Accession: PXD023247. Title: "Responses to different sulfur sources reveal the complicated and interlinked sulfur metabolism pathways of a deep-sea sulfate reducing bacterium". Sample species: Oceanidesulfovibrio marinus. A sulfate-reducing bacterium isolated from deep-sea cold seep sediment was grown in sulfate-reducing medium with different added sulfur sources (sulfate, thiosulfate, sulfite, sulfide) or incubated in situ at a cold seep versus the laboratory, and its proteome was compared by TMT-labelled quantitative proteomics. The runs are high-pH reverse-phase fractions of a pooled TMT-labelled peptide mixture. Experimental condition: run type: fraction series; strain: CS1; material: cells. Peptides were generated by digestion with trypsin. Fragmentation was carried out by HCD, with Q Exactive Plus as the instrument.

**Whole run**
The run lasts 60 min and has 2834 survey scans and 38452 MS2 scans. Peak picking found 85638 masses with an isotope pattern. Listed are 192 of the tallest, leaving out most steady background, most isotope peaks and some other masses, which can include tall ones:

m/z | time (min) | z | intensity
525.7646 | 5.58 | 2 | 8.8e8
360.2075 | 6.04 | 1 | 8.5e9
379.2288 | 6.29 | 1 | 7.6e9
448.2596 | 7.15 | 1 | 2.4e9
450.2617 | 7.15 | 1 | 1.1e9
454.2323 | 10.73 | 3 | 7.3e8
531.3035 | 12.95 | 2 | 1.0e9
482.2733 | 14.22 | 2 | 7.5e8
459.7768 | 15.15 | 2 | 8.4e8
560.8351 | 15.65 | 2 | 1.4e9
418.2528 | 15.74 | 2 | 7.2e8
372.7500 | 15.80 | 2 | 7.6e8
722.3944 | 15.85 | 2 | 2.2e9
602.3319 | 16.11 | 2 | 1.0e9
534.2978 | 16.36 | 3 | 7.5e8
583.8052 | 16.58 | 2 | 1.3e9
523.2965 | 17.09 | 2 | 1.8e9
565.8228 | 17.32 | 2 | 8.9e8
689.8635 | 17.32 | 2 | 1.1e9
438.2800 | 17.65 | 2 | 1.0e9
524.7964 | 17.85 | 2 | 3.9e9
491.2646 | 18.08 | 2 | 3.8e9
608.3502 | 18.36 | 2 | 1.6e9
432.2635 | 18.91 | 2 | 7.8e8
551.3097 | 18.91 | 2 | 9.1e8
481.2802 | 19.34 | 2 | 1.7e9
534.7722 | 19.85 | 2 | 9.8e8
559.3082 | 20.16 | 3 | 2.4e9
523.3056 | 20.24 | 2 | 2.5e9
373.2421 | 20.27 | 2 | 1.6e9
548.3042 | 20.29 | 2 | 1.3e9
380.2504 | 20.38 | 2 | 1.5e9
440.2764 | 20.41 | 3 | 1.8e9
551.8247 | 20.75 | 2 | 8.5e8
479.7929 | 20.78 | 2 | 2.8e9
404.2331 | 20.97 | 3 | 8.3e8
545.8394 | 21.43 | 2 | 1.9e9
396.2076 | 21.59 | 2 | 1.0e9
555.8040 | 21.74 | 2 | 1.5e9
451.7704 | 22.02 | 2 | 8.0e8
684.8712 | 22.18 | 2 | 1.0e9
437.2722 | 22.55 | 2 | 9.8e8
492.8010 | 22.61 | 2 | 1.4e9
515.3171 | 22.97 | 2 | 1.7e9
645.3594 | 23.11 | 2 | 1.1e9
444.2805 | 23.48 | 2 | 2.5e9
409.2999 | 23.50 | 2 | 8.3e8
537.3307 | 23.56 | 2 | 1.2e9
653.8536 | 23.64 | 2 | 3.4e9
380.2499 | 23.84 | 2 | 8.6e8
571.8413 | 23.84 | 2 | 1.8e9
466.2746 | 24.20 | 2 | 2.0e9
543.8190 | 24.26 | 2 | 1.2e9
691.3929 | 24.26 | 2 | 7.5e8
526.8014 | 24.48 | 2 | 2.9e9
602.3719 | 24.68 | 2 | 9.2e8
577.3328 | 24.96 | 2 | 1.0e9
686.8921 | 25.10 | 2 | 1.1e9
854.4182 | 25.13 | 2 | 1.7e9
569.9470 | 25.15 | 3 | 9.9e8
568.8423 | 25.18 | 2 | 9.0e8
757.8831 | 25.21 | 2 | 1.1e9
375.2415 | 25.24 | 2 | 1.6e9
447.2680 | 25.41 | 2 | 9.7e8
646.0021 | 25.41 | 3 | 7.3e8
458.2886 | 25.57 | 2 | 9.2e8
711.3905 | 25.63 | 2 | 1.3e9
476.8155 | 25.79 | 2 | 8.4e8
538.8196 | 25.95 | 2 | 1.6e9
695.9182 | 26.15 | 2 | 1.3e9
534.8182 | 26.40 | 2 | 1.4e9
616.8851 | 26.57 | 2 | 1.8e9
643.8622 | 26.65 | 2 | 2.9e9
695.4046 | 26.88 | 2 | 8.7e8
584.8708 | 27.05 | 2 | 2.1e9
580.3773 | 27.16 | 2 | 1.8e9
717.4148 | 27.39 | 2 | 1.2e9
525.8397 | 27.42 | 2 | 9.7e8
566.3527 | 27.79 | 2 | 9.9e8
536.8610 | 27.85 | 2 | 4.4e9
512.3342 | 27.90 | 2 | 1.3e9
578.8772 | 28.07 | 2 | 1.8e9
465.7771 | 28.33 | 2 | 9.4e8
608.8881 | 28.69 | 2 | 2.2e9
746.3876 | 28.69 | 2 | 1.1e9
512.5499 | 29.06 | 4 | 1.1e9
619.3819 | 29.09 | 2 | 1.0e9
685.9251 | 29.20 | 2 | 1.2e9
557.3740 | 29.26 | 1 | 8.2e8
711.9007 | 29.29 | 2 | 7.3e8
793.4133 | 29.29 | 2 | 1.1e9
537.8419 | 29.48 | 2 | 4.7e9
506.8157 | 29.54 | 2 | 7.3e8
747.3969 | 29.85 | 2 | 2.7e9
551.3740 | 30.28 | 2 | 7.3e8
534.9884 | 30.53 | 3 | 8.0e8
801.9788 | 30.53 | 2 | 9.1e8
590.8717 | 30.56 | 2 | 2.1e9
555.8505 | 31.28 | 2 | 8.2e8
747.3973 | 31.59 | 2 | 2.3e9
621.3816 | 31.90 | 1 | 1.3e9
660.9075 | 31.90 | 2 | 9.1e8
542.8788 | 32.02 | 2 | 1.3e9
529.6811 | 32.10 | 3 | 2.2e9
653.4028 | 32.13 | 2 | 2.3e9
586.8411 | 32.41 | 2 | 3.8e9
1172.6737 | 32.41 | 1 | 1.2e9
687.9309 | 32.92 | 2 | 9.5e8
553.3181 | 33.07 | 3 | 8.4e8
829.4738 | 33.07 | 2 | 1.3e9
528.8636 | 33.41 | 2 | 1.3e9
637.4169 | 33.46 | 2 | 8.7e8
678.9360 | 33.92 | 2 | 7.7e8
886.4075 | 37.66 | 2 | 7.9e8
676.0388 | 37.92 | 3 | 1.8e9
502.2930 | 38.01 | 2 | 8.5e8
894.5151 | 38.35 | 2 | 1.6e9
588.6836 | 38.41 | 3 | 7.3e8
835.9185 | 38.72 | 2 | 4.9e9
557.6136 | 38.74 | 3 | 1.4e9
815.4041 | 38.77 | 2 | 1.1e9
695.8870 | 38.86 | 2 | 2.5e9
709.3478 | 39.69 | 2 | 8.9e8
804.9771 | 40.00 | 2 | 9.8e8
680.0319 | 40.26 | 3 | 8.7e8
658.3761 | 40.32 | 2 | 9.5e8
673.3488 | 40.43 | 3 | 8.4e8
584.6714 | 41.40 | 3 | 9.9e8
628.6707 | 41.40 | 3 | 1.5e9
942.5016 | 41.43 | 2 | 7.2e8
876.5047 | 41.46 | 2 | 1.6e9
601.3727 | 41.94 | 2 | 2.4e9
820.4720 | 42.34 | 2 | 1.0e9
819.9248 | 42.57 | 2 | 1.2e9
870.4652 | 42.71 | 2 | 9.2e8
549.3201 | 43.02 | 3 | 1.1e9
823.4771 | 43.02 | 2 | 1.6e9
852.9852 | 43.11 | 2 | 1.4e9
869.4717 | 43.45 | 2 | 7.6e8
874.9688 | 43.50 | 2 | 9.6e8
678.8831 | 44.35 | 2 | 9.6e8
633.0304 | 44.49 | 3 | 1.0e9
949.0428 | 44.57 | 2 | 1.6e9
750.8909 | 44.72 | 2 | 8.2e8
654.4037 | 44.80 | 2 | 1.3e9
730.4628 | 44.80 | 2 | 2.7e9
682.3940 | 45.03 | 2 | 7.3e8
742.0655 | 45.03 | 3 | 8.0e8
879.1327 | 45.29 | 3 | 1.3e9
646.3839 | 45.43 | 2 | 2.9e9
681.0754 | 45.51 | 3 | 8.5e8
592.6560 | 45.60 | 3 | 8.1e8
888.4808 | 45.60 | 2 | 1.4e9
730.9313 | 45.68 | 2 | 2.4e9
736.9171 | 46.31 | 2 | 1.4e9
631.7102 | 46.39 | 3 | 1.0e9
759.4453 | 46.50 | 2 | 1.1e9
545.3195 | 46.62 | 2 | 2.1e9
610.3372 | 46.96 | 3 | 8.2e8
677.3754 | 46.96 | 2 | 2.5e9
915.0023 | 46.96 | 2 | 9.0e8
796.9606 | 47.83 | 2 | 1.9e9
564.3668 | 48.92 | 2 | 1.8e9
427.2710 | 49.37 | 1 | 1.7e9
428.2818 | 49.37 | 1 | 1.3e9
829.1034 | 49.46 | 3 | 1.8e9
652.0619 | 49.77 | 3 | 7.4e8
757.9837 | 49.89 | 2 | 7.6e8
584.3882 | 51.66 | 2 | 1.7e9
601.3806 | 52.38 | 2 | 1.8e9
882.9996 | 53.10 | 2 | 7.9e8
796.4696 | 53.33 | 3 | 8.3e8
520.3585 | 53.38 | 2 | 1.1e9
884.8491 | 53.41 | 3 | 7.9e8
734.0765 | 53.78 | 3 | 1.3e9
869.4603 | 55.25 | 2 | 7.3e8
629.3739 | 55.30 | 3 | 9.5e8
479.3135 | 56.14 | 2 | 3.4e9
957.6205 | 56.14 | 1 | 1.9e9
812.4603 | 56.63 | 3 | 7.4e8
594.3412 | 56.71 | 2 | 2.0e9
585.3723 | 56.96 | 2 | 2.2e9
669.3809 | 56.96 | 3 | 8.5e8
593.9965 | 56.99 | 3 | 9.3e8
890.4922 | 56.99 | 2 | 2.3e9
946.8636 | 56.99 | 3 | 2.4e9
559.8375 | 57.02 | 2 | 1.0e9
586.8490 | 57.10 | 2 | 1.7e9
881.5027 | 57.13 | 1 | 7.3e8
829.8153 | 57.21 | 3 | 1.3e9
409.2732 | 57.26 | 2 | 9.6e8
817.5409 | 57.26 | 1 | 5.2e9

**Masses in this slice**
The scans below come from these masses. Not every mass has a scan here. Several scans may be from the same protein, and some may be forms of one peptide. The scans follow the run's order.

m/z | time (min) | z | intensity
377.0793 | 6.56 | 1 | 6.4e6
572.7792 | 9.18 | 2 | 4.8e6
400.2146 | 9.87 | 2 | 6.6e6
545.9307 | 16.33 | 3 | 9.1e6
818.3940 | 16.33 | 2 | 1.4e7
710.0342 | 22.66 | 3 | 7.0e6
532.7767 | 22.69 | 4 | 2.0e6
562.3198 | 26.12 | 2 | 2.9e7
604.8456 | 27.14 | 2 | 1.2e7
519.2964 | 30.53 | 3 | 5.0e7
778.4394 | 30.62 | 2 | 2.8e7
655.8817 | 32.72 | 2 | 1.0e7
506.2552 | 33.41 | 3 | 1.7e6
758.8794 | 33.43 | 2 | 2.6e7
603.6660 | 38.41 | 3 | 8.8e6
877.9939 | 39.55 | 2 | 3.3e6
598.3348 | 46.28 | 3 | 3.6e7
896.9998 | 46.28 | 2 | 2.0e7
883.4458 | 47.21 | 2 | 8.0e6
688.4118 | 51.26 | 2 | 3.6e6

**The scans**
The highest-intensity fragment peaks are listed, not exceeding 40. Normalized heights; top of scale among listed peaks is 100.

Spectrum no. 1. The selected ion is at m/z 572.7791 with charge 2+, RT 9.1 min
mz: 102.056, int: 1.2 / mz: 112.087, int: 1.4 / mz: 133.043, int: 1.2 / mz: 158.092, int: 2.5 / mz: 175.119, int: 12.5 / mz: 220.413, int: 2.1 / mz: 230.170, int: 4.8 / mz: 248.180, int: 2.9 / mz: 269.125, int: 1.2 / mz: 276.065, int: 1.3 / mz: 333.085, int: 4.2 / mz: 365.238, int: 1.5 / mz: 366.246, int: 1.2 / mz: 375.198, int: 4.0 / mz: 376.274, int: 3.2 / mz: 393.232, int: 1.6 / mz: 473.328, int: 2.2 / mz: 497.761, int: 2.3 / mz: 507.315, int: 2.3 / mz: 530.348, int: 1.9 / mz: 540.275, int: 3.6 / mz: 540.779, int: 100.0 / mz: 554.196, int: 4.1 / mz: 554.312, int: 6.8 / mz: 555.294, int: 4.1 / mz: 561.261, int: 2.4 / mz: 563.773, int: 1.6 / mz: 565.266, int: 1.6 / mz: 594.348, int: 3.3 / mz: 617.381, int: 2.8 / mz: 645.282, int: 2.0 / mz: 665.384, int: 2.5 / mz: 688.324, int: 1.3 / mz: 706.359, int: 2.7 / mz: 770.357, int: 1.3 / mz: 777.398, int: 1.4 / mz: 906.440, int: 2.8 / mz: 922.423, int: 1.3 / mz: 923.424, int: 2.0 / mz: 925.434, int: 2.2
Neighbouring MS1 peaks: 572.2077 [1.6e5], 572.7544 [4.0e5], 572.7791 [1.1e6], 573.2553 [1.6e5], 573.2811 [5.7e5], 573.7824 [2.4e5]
Best match: (+229.16)-YTM(+15.99)EAER
Confidence: highly likely
Annotation:
ion	m/z
precursor-CH4SO(2+)	540.779
y_1	175.119
tag ion	230.170
y_3	375.198
b_6-CH4SO	906.440
b_4-CH4SO	706.359
y_1-NH3	158.092
precursor-H2O(2+)	563.773
b_1	393.232
a_1	365.238
b_5-CH4SO	777.398
imm R-NH3	112.087
b_4	770.357
y_6-CH4SO	688.324
imm E	102.056

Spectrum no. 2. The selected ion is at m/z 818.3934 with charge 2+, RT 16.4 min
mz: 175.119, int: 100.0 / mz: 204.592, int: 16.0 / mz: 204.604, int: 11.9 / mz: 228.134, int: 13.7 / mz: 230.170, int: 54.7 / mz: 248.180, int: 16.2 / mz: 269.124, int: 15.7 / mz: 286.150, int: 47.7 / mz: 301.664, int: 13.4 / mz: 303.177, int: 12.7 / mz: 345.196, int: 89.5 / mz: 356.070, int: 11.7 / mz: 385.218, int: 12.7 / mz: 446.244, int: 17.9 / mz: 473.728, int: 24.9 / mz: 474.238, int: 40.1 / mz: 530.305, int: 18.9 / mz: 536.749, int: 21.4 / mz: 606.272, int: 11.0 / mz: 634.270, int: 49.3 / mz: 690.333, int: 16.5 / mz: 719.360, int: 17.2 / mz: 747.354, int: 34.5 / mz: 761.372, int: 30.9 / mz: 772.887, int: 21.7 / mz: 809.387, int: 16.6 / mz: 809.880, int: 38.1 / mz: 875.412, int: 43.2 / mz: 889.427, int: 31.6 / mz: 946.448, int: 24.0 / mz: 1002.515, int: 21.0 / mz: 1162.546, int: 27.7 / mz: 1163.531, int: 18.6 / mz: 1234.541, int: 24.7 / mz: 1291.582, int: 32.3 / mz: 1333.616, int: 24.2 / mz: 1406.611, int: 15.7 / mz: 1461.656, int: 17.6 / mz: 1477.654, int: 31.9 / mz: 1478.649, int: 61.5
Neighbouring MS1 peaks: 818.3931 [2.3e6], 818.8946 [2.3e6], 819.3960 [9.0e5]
Best match: (+229.16)-DEC(+57.02)IQAC(+57.02)GAVQR
Confidence: almost certain
Annotation:
ion	m/z
y_1	175.119
b_1	345.196
tag ion	230.170
b_3	634.270
y_2-NH3	286.150
b_5	875.412
b_2	474.238
precursor-NH3(2+)	809.880
b_4	747.354
y_11	1291.582
y_8	889.427
y_7	761.372
y_10	1162.546
b_9	1234.541
b_10	1333.616
b_6	946.448
y_9	1002.515
y_5	530.305
a_2	446.244
b_11	1461.656
a_4	719.360
precursor-H2O(2+)	809.387
y_6	690.333
int. VQ	228.134
y_2	303.177
y_3-NH3	385.218
a_3	606.272

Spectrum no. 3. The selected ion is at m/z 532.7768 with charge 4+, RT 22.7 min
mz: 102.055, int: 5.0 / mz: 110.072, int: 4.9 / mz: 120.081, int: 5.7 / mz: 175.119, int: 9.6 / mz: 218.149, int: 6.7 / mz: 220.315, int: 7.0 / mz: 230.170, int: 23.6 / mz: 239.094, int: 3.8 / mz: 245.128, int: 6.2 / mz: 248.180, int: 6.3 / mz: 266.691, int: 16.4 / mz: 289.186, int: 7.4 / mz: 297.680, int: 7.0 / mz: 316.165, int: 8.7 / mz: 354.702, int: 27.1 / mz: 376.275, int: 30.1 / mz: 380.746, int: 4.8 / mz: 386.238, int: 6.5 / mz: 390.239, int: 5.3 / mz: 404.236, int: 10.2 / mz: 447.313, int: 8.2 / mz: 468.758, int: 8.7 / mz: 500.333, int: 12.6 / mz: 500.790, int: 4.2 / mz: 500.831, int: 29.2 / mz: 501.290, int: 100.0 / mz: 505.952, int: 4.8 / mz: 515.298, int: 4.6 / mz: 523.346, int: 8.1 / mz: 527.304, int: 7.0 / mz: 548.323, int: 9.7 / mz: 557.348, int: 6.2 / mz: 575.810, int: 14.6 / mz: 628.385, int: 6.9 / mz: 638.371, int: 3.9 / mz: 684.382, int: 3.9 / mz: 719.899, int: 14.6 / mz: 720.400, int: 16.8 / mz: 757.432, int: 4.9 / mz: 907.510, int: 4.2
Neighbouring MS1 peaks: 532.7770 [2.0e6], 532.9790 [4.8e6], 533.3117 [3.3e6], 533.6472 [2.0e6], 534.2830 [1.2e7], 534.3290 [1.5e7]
Best match: (+229.16)-DEM(+15.99)K(+229.16)EDNGPDFK(+229.16)
Confidence: highly likely
Annotation:
ion	m/z
y_1	376.275
tag ion	230.170
y_2	523.346
imm F	120.081
imm E	102.055
y_3	638.371

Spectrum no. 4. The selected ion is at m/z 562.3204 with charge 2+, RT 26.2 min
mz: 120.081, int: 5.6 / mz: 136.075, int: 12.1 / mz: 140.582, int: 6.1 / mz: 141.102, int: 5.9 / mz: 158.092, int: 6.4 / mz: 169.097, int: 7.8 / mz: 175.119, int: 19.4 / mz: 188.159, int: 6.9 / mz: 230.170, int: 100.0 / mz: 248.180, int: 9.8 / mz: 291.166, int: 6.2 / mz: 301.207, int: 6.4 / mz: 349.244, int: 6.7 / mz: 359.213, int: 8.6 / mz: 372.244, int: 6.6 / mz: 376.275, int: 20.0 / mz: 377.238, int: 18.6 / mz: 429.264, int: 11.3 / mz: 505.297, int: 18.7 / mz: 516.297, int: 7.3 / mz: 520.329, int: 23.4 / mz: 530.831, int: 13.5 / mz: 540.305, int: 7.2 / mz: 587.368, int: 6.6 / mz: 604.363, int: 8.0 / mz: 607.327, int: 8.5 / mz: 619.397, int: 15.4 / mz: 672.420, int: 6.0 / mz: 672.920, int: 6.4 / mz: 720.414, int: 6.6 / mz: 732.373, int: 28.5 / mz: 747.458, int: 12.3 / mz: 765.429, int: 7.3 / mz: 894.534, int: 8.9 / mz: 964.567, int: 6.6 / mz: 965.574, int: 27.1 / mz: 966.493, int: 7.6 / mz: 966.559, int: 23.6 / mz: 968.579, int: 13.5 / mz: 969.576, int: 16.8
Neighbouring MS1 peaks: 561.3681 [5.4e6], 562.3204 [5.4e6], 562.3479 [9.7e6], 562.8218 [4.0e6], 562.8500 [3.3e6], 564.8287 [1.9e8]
Best match: (+229.16)-EFTLQTR
Confidence: highly likely
Annotation:
ion	m/z
tag ion	230.170
y_1	175.119
b_1	359.213
b_3	607.327
y_6	765.429
b_4	720.414
y_1-NH3	158.092
imm F	120.081

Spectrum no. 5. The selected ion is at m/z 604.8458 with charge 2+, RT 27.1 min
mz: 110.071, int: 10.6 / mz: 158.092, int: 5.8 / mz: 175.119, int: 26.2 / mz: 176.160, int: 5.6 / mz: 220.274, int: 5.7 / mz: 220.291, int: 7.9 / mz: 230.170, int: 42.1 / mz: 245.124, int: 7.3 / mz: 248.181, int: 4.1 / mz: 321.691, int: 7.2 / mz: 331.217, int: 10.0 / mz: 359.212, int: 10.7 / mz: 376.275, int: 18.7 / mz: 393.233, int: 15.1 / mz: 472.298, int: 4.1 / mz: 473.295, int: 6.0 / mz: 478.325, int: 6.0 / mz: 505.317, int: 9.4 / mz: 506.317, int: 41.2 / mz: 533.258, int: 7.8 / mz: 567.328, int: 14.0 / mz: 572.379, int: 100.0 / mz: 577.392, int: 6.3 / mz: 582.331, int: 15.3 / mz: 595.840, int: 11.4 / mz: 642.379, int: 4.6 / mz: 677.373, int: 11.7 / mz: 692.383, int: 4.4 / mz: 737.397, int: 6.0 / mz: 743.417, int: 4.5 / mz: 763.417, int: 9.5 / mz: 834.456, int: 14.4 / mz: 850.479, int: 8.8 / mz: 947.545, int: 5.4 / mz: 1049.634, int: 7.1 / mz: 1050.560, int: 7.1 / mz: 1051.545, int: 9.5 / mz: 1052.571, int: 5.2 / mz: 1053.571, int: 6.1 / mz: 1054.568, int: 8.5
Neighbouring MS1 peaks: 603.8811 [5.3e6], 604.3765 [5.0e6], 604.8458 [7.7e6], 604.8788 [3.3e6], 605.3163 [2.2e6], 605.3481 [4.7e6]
Best match: (+229.16)-ELGYAAISR
Confidence: almost certain
Annotation:
ion	m/z
tag ion	230.170
y_1	175.119
b_6	834.456
precursor-H2O(2+)	595.840
b_1	359.212
a_1	331.217
b_5	763.417
y_8	850.479
y_2-NH3	245.124
y_7	737.397
y_1-NH3	158.092
b_7	947.545
b_4	692.383
b_2	472.298

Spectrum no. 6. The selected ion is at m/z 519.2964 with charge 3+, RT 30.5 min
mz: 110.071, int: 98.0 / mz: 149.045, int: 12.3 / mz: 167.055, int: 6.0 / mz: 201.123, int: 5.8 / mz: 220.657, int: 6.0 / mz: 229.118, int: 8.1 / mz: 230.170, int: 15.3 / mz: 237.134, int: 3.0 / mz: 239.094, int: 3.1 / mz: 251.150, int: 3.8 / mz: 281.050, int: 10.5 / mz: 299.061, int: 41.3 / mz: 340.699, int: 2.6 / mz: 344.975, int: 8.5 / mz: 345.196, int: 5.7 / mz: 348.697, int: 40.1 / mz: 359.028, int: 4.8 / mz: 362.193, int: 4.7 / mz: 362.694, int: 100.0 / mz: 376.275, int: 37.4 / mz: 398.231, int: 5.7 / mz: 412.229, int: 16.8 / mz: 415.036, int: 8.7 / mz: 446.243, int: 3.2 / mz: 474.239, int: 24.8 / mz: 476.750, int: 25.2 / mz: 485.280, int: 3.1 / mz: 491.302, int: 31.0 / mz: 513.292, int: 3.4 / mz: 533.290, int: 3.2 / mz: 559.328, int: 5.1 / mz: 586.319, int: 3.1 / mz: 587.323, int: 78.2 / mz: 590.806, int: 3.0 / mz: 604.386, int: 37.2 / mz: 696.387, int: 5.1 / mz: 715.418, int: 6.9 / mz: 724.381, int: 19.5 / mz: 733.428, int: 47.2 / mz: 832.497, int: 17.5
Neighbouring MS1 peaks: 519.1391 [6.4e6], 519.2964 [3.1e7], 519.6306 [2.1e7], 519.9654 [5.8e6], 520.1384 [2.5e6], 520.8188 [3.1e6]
Best match: (+229.16)-DELHVELDK(+229.16)
Confidence: almost certain
Annotation:
ion	m/z
b_4(2+)	362.694
imm H	110.071
b_3	587.323
y_4	733.428
y_1	376.275
y_3	604.386
y_2	491.302
b_6(2+)	476.750
b_2	474.239
b_4	724.381
y_5	832.497
b_5(2+)	412.229
tag ion	230.170
int. VE	229.118
y_4-H2O	715.418
int. VE-CO	201.123
b_1	345.196
a_4	696.387
a_3	559.328
int. LH	251.150
precursor-H2O(3+)	513.292
a_2	446.243
b_7(2+)	533.290
y_6(2+)	485.280
b_8(2+)	590.806
int. HV	237.134

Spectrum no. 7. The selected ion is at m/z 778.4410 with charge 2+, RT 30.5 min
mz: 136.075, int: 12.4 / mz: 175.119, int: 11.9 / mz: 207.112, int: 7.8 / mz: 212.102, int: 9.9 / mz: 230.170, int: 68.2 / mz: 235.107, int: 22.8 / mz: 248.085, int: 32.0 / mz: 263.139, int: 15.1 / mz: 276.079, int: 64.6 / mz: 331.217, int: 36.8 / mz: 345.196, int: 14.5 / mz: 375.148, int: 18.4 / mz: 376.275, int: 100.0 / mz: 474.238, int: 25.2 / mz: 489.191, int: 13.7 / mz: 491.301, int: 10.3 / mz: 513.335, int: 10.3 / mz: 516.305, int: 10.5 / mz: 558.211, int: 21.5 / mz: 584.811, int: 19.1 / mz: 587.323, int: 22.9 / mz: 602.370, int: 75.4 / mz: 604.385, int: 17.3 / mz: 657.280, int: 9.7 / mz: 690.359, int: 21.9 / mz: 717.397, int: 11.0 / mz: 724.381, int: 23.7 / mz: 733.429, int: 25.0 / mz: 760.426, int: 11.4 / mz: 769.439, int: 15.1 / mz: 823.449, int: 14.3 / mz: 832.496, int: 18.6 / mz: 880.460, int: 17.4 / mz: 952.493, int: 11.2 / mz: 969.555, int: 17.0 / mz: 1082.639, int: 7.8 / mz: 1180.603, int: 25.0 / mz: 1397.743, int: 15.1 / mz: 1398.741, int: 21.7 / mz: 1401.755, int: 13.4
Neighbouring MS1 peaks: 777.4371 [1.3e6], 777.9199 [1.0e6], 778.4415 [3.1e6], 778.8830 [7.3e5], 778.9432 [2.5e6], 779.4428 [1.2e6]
Same neutral mass as scan 6, at another charge and at about the same time. The peaks in common include that scan's b_2, b_3, b_4, y_1, y_2, y_3, y_4 and y_5.
Best match: (+229.16)-DELHVELDK(+229.16)
Confidence: almost certain
Annotation:
ion	m/z
y_1	376.275
tag ion	230.170
b_2	474.238
b_8	1180.603
y_4	733.429
b_4	724.381
b_3	587.323
y_5	832.496
y_3	604.385
y_6	969.555
precursor-H2O(2+)	769.439
b_1	345.196
b_5	823.449
b_6	952.493
y_2	491.301
y_7	1082.639

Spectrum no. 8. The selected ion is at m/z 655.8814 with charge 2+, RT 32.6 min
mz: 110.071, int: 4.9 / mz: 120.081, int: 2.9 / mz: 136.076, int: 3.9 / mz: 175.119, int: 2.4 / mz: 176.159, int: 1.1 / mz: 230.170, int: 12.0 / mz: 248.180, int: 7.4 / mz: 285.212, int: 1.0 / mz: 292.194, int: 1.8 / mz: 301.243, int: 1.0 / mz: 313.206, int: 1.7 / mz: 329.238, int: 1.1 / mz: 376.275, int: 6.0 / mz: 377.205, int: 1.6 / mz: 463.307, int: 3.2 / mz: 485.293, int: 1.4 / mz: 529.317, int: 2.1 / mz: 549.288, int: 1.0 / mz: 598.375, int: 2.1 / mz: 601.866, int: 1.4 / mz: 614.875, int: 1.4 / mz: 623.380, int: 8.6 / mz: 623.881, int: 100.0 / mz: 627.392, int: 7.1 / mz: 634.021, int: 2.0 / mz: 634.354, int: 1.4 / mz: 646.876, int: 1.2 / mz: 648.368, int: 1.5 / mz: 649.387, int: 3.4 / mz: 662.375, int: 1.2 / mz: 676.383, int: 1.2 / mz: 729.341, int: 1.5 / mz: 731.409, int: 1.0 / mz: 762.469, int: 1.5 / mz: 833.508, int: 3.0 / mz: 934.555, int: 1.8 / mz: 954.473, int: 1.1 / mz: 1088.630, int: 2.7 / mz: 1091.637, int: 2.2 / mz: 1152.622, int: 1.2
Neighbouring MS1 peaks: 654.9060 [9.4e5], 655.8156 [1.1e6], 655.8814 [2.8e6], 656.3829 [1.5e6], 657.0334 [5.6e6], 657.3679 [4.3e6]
Best match: (+229.16)-M(+15.99)TALWSK(+229.16)
Confidence: highly likely
Annotation:
ion	m/z
precursor-CH4SO(2+)	623.881
tag ion	230.170
y_1	376.275
y_3	649.387
y_2	463.307
y_5	833.508
b_4-CH4SO	598.375
y_6	934.555
b_1	377.205
y_4	762.469
b_3-CH4SO	485.293
precursor-H2O(2+)	646.876
b_4	662.375
b_3	549.288

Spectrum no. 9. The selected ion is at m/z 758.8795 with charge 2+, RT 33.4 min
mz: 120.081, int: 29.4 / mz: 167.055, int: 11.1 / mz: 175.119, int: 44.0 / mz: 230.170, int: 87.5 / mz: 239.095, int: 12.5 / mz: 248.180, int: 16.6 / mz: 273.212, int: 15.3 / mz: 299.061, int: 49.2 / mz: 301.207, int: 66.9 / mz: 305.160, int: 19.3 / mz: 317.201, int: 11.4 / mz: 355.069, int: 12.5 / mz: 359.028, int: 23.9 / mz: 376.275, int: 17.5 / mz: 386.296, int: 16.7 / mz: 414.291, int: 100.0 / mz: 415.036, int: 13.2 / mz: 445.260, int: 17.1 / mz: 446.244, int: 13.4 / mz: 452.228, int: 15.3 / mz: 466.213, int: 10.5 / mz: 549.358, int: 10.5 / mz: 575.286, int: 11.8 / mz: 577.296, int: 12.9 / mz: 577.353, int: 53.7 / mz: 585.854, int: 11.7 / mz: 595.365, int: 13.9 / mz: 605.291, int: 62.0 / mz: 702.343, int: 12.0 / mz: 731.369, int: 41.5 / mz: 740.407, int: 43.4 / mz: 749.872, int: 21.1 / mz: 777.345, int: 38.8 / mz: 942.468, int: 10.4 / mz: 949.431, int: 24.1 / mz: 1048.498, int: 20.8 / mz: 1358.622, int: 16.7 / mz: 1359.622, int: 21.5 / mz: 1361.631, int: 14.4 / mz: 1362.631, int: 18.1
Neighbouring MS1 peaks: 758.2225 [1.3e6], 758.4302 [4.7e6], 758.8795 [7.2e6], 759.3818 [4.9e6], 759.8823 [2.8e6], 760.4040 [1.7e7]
Best match: (+229.16)-SEESDTAVFFR
Confidence: almost certain
Annotation:
ion	m/z
tag ion	230.170
y_1	175.119
y_6	740.407
b_5	777.345
imm F	120.081
b_7	949.431
precursor-H2O(2+)	749.872
b_8	1048.498
y_2-NH3	305.160
y_3-NH3	452.228
b_2	446.244
b_3	575.286
b_1	317.201
y_8	942.468

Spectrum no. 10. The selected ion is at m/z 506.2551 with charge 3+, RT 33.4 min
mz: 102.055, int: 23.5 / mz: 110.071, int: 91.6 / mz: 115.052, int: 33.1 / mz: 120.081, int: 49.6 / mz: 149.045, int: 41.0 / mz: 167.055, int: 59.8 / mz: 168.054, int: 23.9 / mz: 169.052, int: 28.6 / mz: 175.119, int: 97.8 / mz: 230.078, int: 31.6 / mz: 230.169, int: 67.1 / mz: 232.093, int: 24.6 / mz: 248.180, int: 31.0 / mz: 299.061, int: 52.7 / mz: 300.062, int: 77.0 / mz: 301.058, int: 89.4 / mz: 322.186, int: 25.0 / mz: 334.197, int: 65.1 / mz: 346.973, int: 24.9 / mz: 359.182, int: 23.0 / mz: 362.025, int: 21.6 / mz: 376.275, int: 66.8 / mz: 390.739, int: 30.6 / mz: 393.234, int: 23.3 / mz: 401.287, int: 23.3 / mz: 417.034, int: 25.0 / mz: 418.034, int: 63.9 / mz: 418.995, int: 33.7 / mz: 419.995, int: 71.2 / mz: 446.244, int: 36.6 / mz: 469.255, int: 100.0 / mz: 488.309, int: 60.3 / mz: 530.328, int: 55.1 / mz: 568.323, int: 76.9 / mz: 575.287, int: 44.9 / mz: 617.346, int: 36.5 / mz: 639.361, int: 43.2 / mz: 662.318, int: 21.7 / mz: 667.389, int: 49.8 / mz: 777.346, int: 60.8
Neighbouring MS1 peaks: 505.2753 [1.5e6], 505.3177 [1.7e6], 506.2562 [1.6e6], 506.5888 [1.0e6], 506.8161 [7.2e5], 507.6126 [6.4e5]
The same neutral mass as scan 9, in a different charge state and at about the same time. Recurring here: that scan's b_2, b_3, b_5 and y_1.
Best match: (+229.16)-SEESDTAVFFR
Confidence: almost certain
Annotation:
ion	m/z
y_3	469.255
y_1	175.119
y_4	568.323
tag ion	230.169
b_5	777.346
imm F	120.081
b_3	575.287
y_5	639.361
b_2	446.244
y_2	322.186
imm E	102.055
b_4	662.318

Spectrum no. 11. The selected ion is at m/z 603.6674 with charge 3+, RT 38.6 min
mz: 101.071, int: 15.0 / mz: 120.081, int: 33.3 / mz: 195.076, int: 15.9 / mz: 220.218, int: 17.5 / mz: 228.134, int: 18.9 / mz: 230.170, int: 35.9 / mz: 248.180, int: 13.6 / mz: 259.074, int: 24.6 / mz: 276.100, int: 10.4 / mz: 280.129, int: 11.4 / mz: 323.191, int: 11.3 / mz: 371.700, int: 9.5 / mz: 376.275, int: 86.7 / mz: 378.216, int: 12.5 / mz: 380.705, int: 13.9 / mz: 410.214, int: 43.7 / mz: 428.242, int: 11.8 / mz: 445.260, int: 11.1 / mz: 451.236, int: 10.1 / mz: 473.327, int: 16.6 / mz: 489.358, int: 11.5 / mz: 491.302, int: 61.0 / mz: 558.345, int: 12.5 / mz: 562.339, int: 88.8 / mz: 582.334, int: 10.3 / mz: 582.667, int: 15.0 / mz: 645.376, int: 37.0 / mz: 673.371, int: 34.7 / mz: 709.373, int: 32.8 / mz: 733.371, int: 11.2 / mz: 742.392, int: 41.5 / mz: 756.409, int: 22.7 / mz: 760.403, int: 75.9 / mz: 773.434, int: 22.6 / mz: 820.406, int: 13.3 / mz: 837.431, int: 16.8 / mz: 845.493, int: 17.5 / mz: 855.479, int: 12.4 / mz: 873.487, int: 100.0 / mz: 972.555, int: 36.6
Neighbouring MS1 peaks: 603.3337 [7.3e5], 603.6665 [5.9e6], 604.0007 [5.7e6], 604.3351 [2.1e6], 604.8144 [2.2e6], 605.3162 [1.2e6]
Best match: (+229.16)-TNLDSLVQM(+15.99)ADK(+229.16)
Confidence: almost certain
Annotation:
ion	m/z
b_6	873.487
y_3	562.339
y_1	376.275
b_5	760.403
y_2	491.302
y_5-H2O(2+)	410.214
b_5-H2O	742.392
a_4	645.376
b_7	972.555
tag ion	230.170
b_4	673.371
y_4	709.373
y_5-CH4SO	773.434
int. NL	228.134
a_6	845.493
y_5	837.431
imm Q	101.071
precursor-CH4SO(3+) M+1	582.667
y_5-NH3	820.406
b_3	558.345
b_6-H2O	855.479
b_2	445.260
int. QM(+15.99)	276.100
precursor-CH4SO(3+)	582.334

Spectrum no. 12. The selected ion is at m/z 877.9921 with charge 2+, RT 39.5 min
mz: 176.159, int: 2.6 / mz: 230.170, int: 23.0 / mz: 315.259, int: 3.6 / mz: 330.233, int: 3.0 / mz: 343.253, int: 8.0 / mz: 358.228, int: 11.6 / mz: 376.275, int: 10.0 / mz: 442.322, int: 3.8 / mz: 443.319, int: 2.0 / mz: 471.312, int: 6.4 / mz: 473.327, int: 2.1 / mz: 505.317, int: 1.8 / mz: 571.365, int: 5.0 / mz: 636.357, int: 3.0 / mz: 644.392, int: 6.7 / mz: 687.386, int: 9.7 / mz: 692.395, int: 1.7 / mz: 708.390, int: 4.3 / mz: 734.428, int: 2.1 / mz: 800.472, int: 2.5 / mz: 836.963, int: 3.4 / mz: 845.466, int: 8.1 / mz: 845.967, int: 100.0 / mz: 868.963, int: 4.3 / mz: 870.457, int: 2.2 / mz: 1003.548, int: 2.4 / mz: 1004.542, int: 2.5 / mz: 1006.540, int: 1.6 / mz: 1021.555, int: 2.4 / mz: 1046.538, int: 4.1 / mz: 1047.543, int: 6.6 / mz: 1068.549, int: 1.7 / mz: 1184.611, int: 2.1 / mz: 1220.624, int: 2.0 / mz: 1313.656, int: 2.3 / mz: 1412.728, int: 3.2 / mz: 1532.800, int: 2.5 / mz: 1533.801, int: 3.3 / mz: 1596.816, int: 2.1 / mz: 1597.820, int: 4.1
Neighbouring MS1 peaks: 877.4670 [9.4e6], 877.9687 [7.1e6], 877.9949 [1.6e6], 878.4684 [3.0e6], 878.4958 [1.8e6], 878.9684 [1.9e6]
Best match: (+229.16)-IVEYSGQIMEK(+229.16)
Confidence: almost certain
Annotation:
ion	m/z
tag ion	230.170
y_1	376.275
b_1	343.253
b_3	571.365
b_2	442.322
a_1	315.259
y_10	1412.728
y_3	636.357
y_7	1021.555
y_7-H2O	1003.548
y_9	1313.656
y_8	1184.611
b_4	734.428
y_2	505.317
b_7	1006.540
Probable co-eluting peptide: (+229.16)-QITDLMDGAGM(+15.99)K(+229.16), 2+, precursor 877.47. Ions: b_2 471.312, b_4 687.386, y_5 708.390, b_5 800.472, b_7 1046.538

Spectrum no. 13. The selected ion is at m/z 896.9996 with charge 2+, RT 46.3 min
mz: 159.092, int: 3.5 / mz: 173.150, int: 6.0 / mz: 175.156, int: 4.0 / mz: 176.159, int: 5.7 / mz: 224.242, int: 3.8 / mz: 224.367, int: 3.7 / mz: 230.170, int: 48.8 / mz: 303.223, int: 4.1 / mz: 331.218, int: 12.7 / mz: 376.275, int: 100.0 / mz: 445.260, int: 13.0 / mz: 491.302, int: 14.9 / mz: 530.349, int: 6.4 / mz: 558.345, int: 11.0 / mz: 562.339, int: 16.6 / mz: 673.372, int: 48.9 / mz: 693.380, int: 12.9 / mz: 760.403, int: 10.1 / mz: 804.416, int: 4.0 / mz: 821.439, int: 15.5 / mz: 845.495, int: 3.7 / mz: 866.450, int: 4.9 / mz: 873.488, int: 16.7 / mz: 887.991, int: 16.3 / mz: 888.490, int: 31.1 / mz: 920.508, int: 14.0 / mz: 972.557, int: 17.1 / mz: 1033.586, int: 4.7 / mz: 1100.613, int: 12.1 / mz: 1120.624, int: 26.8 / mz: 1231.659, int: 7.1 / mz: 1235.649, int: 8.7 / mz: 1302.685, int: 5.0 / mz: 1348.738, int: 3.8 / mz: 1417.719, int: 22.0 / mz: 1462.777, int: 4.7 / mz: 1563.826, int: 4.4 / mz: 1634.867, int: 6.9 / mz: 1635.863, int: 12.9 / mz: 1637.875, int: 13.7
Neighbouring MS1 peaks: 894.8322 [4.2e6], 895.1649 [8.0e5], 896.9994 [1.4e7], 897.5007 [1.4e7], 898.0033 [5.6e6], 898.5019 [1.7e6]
Against scan 11, this peptide measures about 16.00 Da lighter. Shared peaks include scan 11's b_3, b_4, b_5, b_6, b_7, y_1, y_2 and y_3. Moved by the same mass: that scan's y_4 to 693.380, y_5 to 821.439.
Best match: (+229.16)-TNLDSLVQMADK(+229.16)
Confidence: almost certain
Annotation:
ion	m/z
y_1	376.275
b_4	673.372
tag ion	230.170
precursor-NH3(2+)	888.490
y_8	1120.624
b_11	1417.719
b_7	972.557
b_6	873.488
y_3	562.339
precursor-H2O(2+)	887.991
y_5	821.439
y_2	491.302
y_6	920.508
b_2	445.260
y_4	693.380
b_1	331.218
b_8	1100.613
b_3	558.345
b_5	760.403
y_9	1235.649
b_9	1231.659
a_3	530.349
b_10	1302.685
y_7	1033.586
y_11	1462.777
a_1	303.223
y_5-NH3	804.416
y_10	1348.738
a_6	845.495

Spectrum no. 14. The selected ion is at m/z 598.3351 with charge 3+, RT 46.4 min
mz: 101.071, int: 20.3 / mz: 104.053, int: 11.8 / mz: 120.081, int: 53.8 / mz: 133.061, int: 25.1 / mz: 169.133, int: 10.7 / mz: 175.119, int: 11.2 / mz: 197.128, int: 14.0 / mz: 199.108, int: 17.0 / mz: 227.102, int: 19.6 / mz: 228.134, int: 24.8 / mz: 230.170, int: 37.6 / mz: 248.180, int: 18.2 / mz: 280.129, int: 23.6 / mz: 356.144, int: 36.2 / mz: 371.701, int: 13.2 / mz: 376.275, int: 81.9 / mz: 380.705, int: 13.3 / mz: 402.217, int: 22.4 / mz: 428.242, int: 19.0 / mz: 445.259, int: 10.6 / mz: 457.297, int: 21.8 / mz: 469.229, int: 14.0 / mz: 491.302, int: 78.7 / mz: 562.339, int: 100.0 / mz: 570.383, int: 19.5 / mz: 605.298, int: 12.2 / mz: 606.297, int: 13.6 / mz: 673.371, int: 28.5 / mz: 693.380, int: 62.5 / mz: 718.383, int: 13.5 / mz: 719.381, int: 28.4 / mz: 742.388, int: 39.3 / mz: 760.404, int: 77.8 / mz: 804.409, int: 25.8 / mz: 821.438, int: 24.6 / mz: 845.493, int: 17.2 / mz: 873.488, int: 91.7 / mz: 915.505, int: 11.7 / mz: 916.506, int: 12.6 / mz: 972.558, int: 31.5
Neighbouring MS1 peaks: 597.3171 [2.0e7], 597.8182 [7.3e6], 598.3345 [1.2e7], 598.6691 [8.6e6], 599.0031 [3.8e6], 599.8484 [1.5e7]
Same neutral mass as scan 13, in a different charge state and at about the same time. The peaks in common include that scan's b_5, b_6, b_7, y_1, y_2, y_3, y_4 and y_5.
Best match: (+229.16)-TNLDSLVQMADK(+229.16)
Confidence: almost certain
Annotation:
ion	m/z
y_3	562.339
b_6	873.488
y_1	376.275
y_2	491.302
b_5	760.404
y_4	693.380
b_5-H2O	742.388
tag ion	230.170
b_7	972.558
b_4	673.371
y_5-NH3	804.409
int. NL	228.134
y_5	821.438
y_5-H2O(2+)	402.217
imm Q	101.071
a_6	845.493
imm M	104.053
b_2	445.259

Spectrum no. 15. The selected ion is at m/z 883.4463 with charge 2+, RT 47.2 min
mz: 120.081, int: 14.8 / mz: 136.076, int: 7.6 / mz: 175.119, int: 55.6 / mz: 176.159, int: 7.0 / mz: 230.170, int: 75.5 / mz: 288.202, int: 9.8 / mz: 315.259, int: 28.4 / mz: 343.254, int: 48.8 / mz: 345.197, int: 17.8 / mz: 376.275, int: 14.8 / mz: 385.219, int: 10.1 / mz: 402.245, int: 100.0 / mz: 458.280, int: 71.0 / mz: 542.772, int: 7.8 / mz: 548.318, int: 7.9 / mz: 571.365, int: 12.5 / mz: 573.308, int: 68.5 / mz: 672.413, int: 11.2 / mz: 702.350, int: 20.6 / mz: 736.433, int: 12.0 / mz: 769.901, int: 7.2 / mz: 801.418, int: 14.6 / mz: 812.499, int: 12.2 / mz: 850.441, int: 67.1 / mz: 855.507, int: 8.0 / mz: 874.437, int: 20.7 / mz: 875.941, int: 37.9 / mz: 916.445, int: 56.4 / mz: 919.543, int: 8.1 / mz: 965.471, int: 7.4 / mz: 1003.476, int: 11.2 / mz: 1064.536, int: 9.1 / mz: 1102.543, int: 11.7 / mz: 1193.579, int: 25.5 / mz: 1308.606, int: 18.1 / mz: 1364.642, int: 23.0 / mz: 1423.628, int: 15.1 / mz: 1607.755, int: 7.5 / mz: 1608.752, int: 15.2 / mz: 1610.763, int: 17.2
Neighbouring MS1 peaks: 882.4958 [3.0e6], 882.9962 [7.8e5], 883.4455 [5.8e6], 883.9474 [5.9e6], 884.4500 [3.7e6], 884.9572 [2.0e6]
Best match: (+229.16)-IDDEVDSVFDNIR
Confidence: almost certain
Annotation:
ion	m/z
y_3	402.245
tag ion	230.170
b_2	458.280
b_3	573.308
y_7	850.441
b_6	916.445
y_1	175.119
b_1	343.254
a_1	315.259
y_10	1193.579
b_10	1364.642
precursor-H2O(2+)	874.437
b_4	702.350
y_11	1308.606
y_12	1423.628
imm F	120.081
b_5	801.418
b_8	1102.543
b_7	1003.476
y_3-NH3	385.219
y_2	288.202
y_9	1064.536
y_8	965.471

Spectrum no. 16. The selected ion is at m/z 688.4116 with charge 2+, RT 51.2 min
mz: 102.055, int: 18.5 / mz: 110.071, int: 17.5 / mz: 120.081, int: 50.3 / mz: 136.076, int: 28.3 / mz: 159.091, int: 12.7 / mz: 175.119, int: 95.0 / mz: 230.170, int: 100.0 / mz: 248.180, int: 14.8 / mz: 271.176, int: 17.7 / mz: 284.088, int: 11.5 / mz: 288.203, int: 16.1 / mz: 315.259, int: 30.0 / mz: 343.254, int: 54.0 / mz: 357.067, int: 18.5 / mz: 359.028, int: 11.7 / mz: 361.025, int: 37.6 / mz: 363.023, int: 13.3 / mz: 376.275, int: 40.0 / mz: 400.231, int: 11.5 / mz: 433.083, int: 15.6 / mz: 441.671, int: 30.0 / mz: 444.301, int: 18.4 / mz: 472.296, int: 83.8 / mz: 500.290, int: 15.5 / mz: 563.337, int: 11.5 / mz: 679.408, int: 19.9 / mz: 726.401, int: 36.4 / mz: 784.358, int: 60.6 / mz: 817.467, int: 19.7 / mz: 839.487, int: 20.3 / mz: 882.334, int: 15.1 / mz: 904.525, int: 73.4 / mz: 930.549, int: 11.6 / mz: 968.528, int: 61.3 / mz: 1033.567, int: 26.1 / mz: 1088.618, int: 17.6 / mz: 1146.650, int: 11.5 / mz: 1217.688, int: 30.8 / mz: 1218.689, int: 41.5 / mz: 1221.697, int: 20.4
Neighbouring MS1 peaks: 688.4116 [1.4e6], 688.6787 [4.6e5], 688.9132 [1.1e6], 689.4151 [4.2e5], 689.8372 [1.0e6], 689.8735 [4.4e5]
Best match: (+229.16)-LEPTFLSALR
Confidence: almost certain
Annotation:
ion	m/z
tag ion	230.170
y_1	175.119
b_2	472.296
y_8	904.525
b_1	343.254
imm F	120.081
a_1	315.259
y_9	1033.567
precursor-H2O(2+)	679.408
b_5	817.467
imm E	102.055
a_2	444.301
y_2-NH3	271.176
b_8	1088.618
y_2	288.203
b_6	930.549

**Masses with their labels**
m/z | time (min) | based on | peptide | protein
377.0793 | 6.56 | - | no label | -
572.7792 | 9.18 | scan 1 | (+229.16)-YTM(+15.99)EAER | Methyl-accepting transducer domain-containing protein (A0ABX6NE01)
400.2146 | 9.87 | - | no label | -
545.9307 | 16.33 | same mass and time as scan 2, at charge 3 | (+229.16)-DEC(+57.02)IQAC(+57.02)GAVQR | Cysteine rich repeat-containing protein (A0A6P1ZKI6)
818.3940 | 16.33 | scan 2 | (+229.16)-DEC(+57.02)IQAC(+57.02)GAVQR | Cysteine rich repeat-containing protein (A0A6P1ZKI6)
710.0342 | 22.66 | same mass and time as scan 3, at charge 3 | (+229.16)-DEM(+15.99)K(+229.16)EDNGPDFK(+229.16) | ABC transporter substrate-binding protein (A0A6P1ZEA1)
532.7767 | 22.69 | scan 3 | (+229.16)-DEM(+15.99)K(+229.16)EDNGPDFK(+229.16) | ABC transporter substrate-binding protein (A0A6P1ZEA1)
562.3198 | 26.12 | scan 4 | (+229.16)-EFTLQTR | Cysteine rich repeat-containing protein (A0A6P1ZKI6)
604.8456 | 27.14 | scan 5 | (+229.16)-ELGYAAISR | Polysaccharide deacetylase (A0ABX6NCN2)
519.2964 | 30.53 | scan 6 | (+229.16)-DELHVELDK(+229.16) | Methyl-accepting transducer domain-containing protein (A0ABX6NE01)
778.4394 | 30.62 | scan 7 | (+229.16)-DELHVELDK(+229.16) | Methyl-accepting transducer domain-containing protein (A0ABX6NE01)
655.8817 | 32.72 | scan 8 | (+229.16)-M(+15.99)TALWSK(+229.16) | Methyl-accepting transducer domain-containing protein (A0ABX6NE01)
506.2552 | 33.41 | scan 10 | (+229.16)-SEESDTAVFFR | Polysaccharide deacetylase (A0ABX6NCN2)
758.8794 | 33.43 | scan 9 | (+229.16)-SEESDTAVFFR | Polysaccharide deacetylase (A0ABX6NCN2)
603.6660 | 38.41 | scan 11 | (+229.16)-TNLDSLVQM(+15.99)ADK(+229.16) | Methyl-accepting transducer domain-containing protein (A0ABX6NE01)
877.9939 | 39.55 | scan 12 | (+229.16)-IVEYSGQIMEK(+229.16) | Methyl-accepting transducer domain-containing protein (A0ABX6NE01)
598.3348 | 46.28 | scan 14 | (+229.16)-TNLDSLVQMADK(+229.16) | Methyl-accepting transducer domain-containing protein (A0ABX6NE01)
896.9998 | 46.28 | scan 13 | (+229.16)-TNLDSLVQMADK(+229.16) | Methyl-accepting transducer domain-containing protein (A0ABX6NE01)
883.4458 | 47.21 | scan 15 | (+229.16)-IDDEVDSVFDNIR | Methyl-accepting transducer domain-containing protein (A0ABX6NE01)
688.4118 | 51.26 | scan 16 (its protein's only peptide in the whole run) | (+229.16)-LEPTFLSALR | Glycosyltransferase (A0ABX6NI97) (rests on one peptide)

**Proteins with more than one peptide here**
- Scans 1, 6, 7, 8, 11, 12, 13, 14 and 15: 6 peptides of Methyl-accepting transducer domain-containing protein (E8L03_04810, A0ABX6NE01). These scans cover residues 81-96, 165-175, 210-221, 486-498 and 562-568 of its 606 residues.
- Scans 2 and 4: 2 peptides of Cysteine rich repeat-containing protein (DQK91_09250, A0A6P1ZKI6). These scans cover residues 72-90 of its 114 residues.
- Scans 5, 9 and 10: 2 peptides of Polysaccharide deacetylase (E8L03_00595, A0ABX6NCN2). These scans cover residues 36-46 and 177-185 of its 275 residues.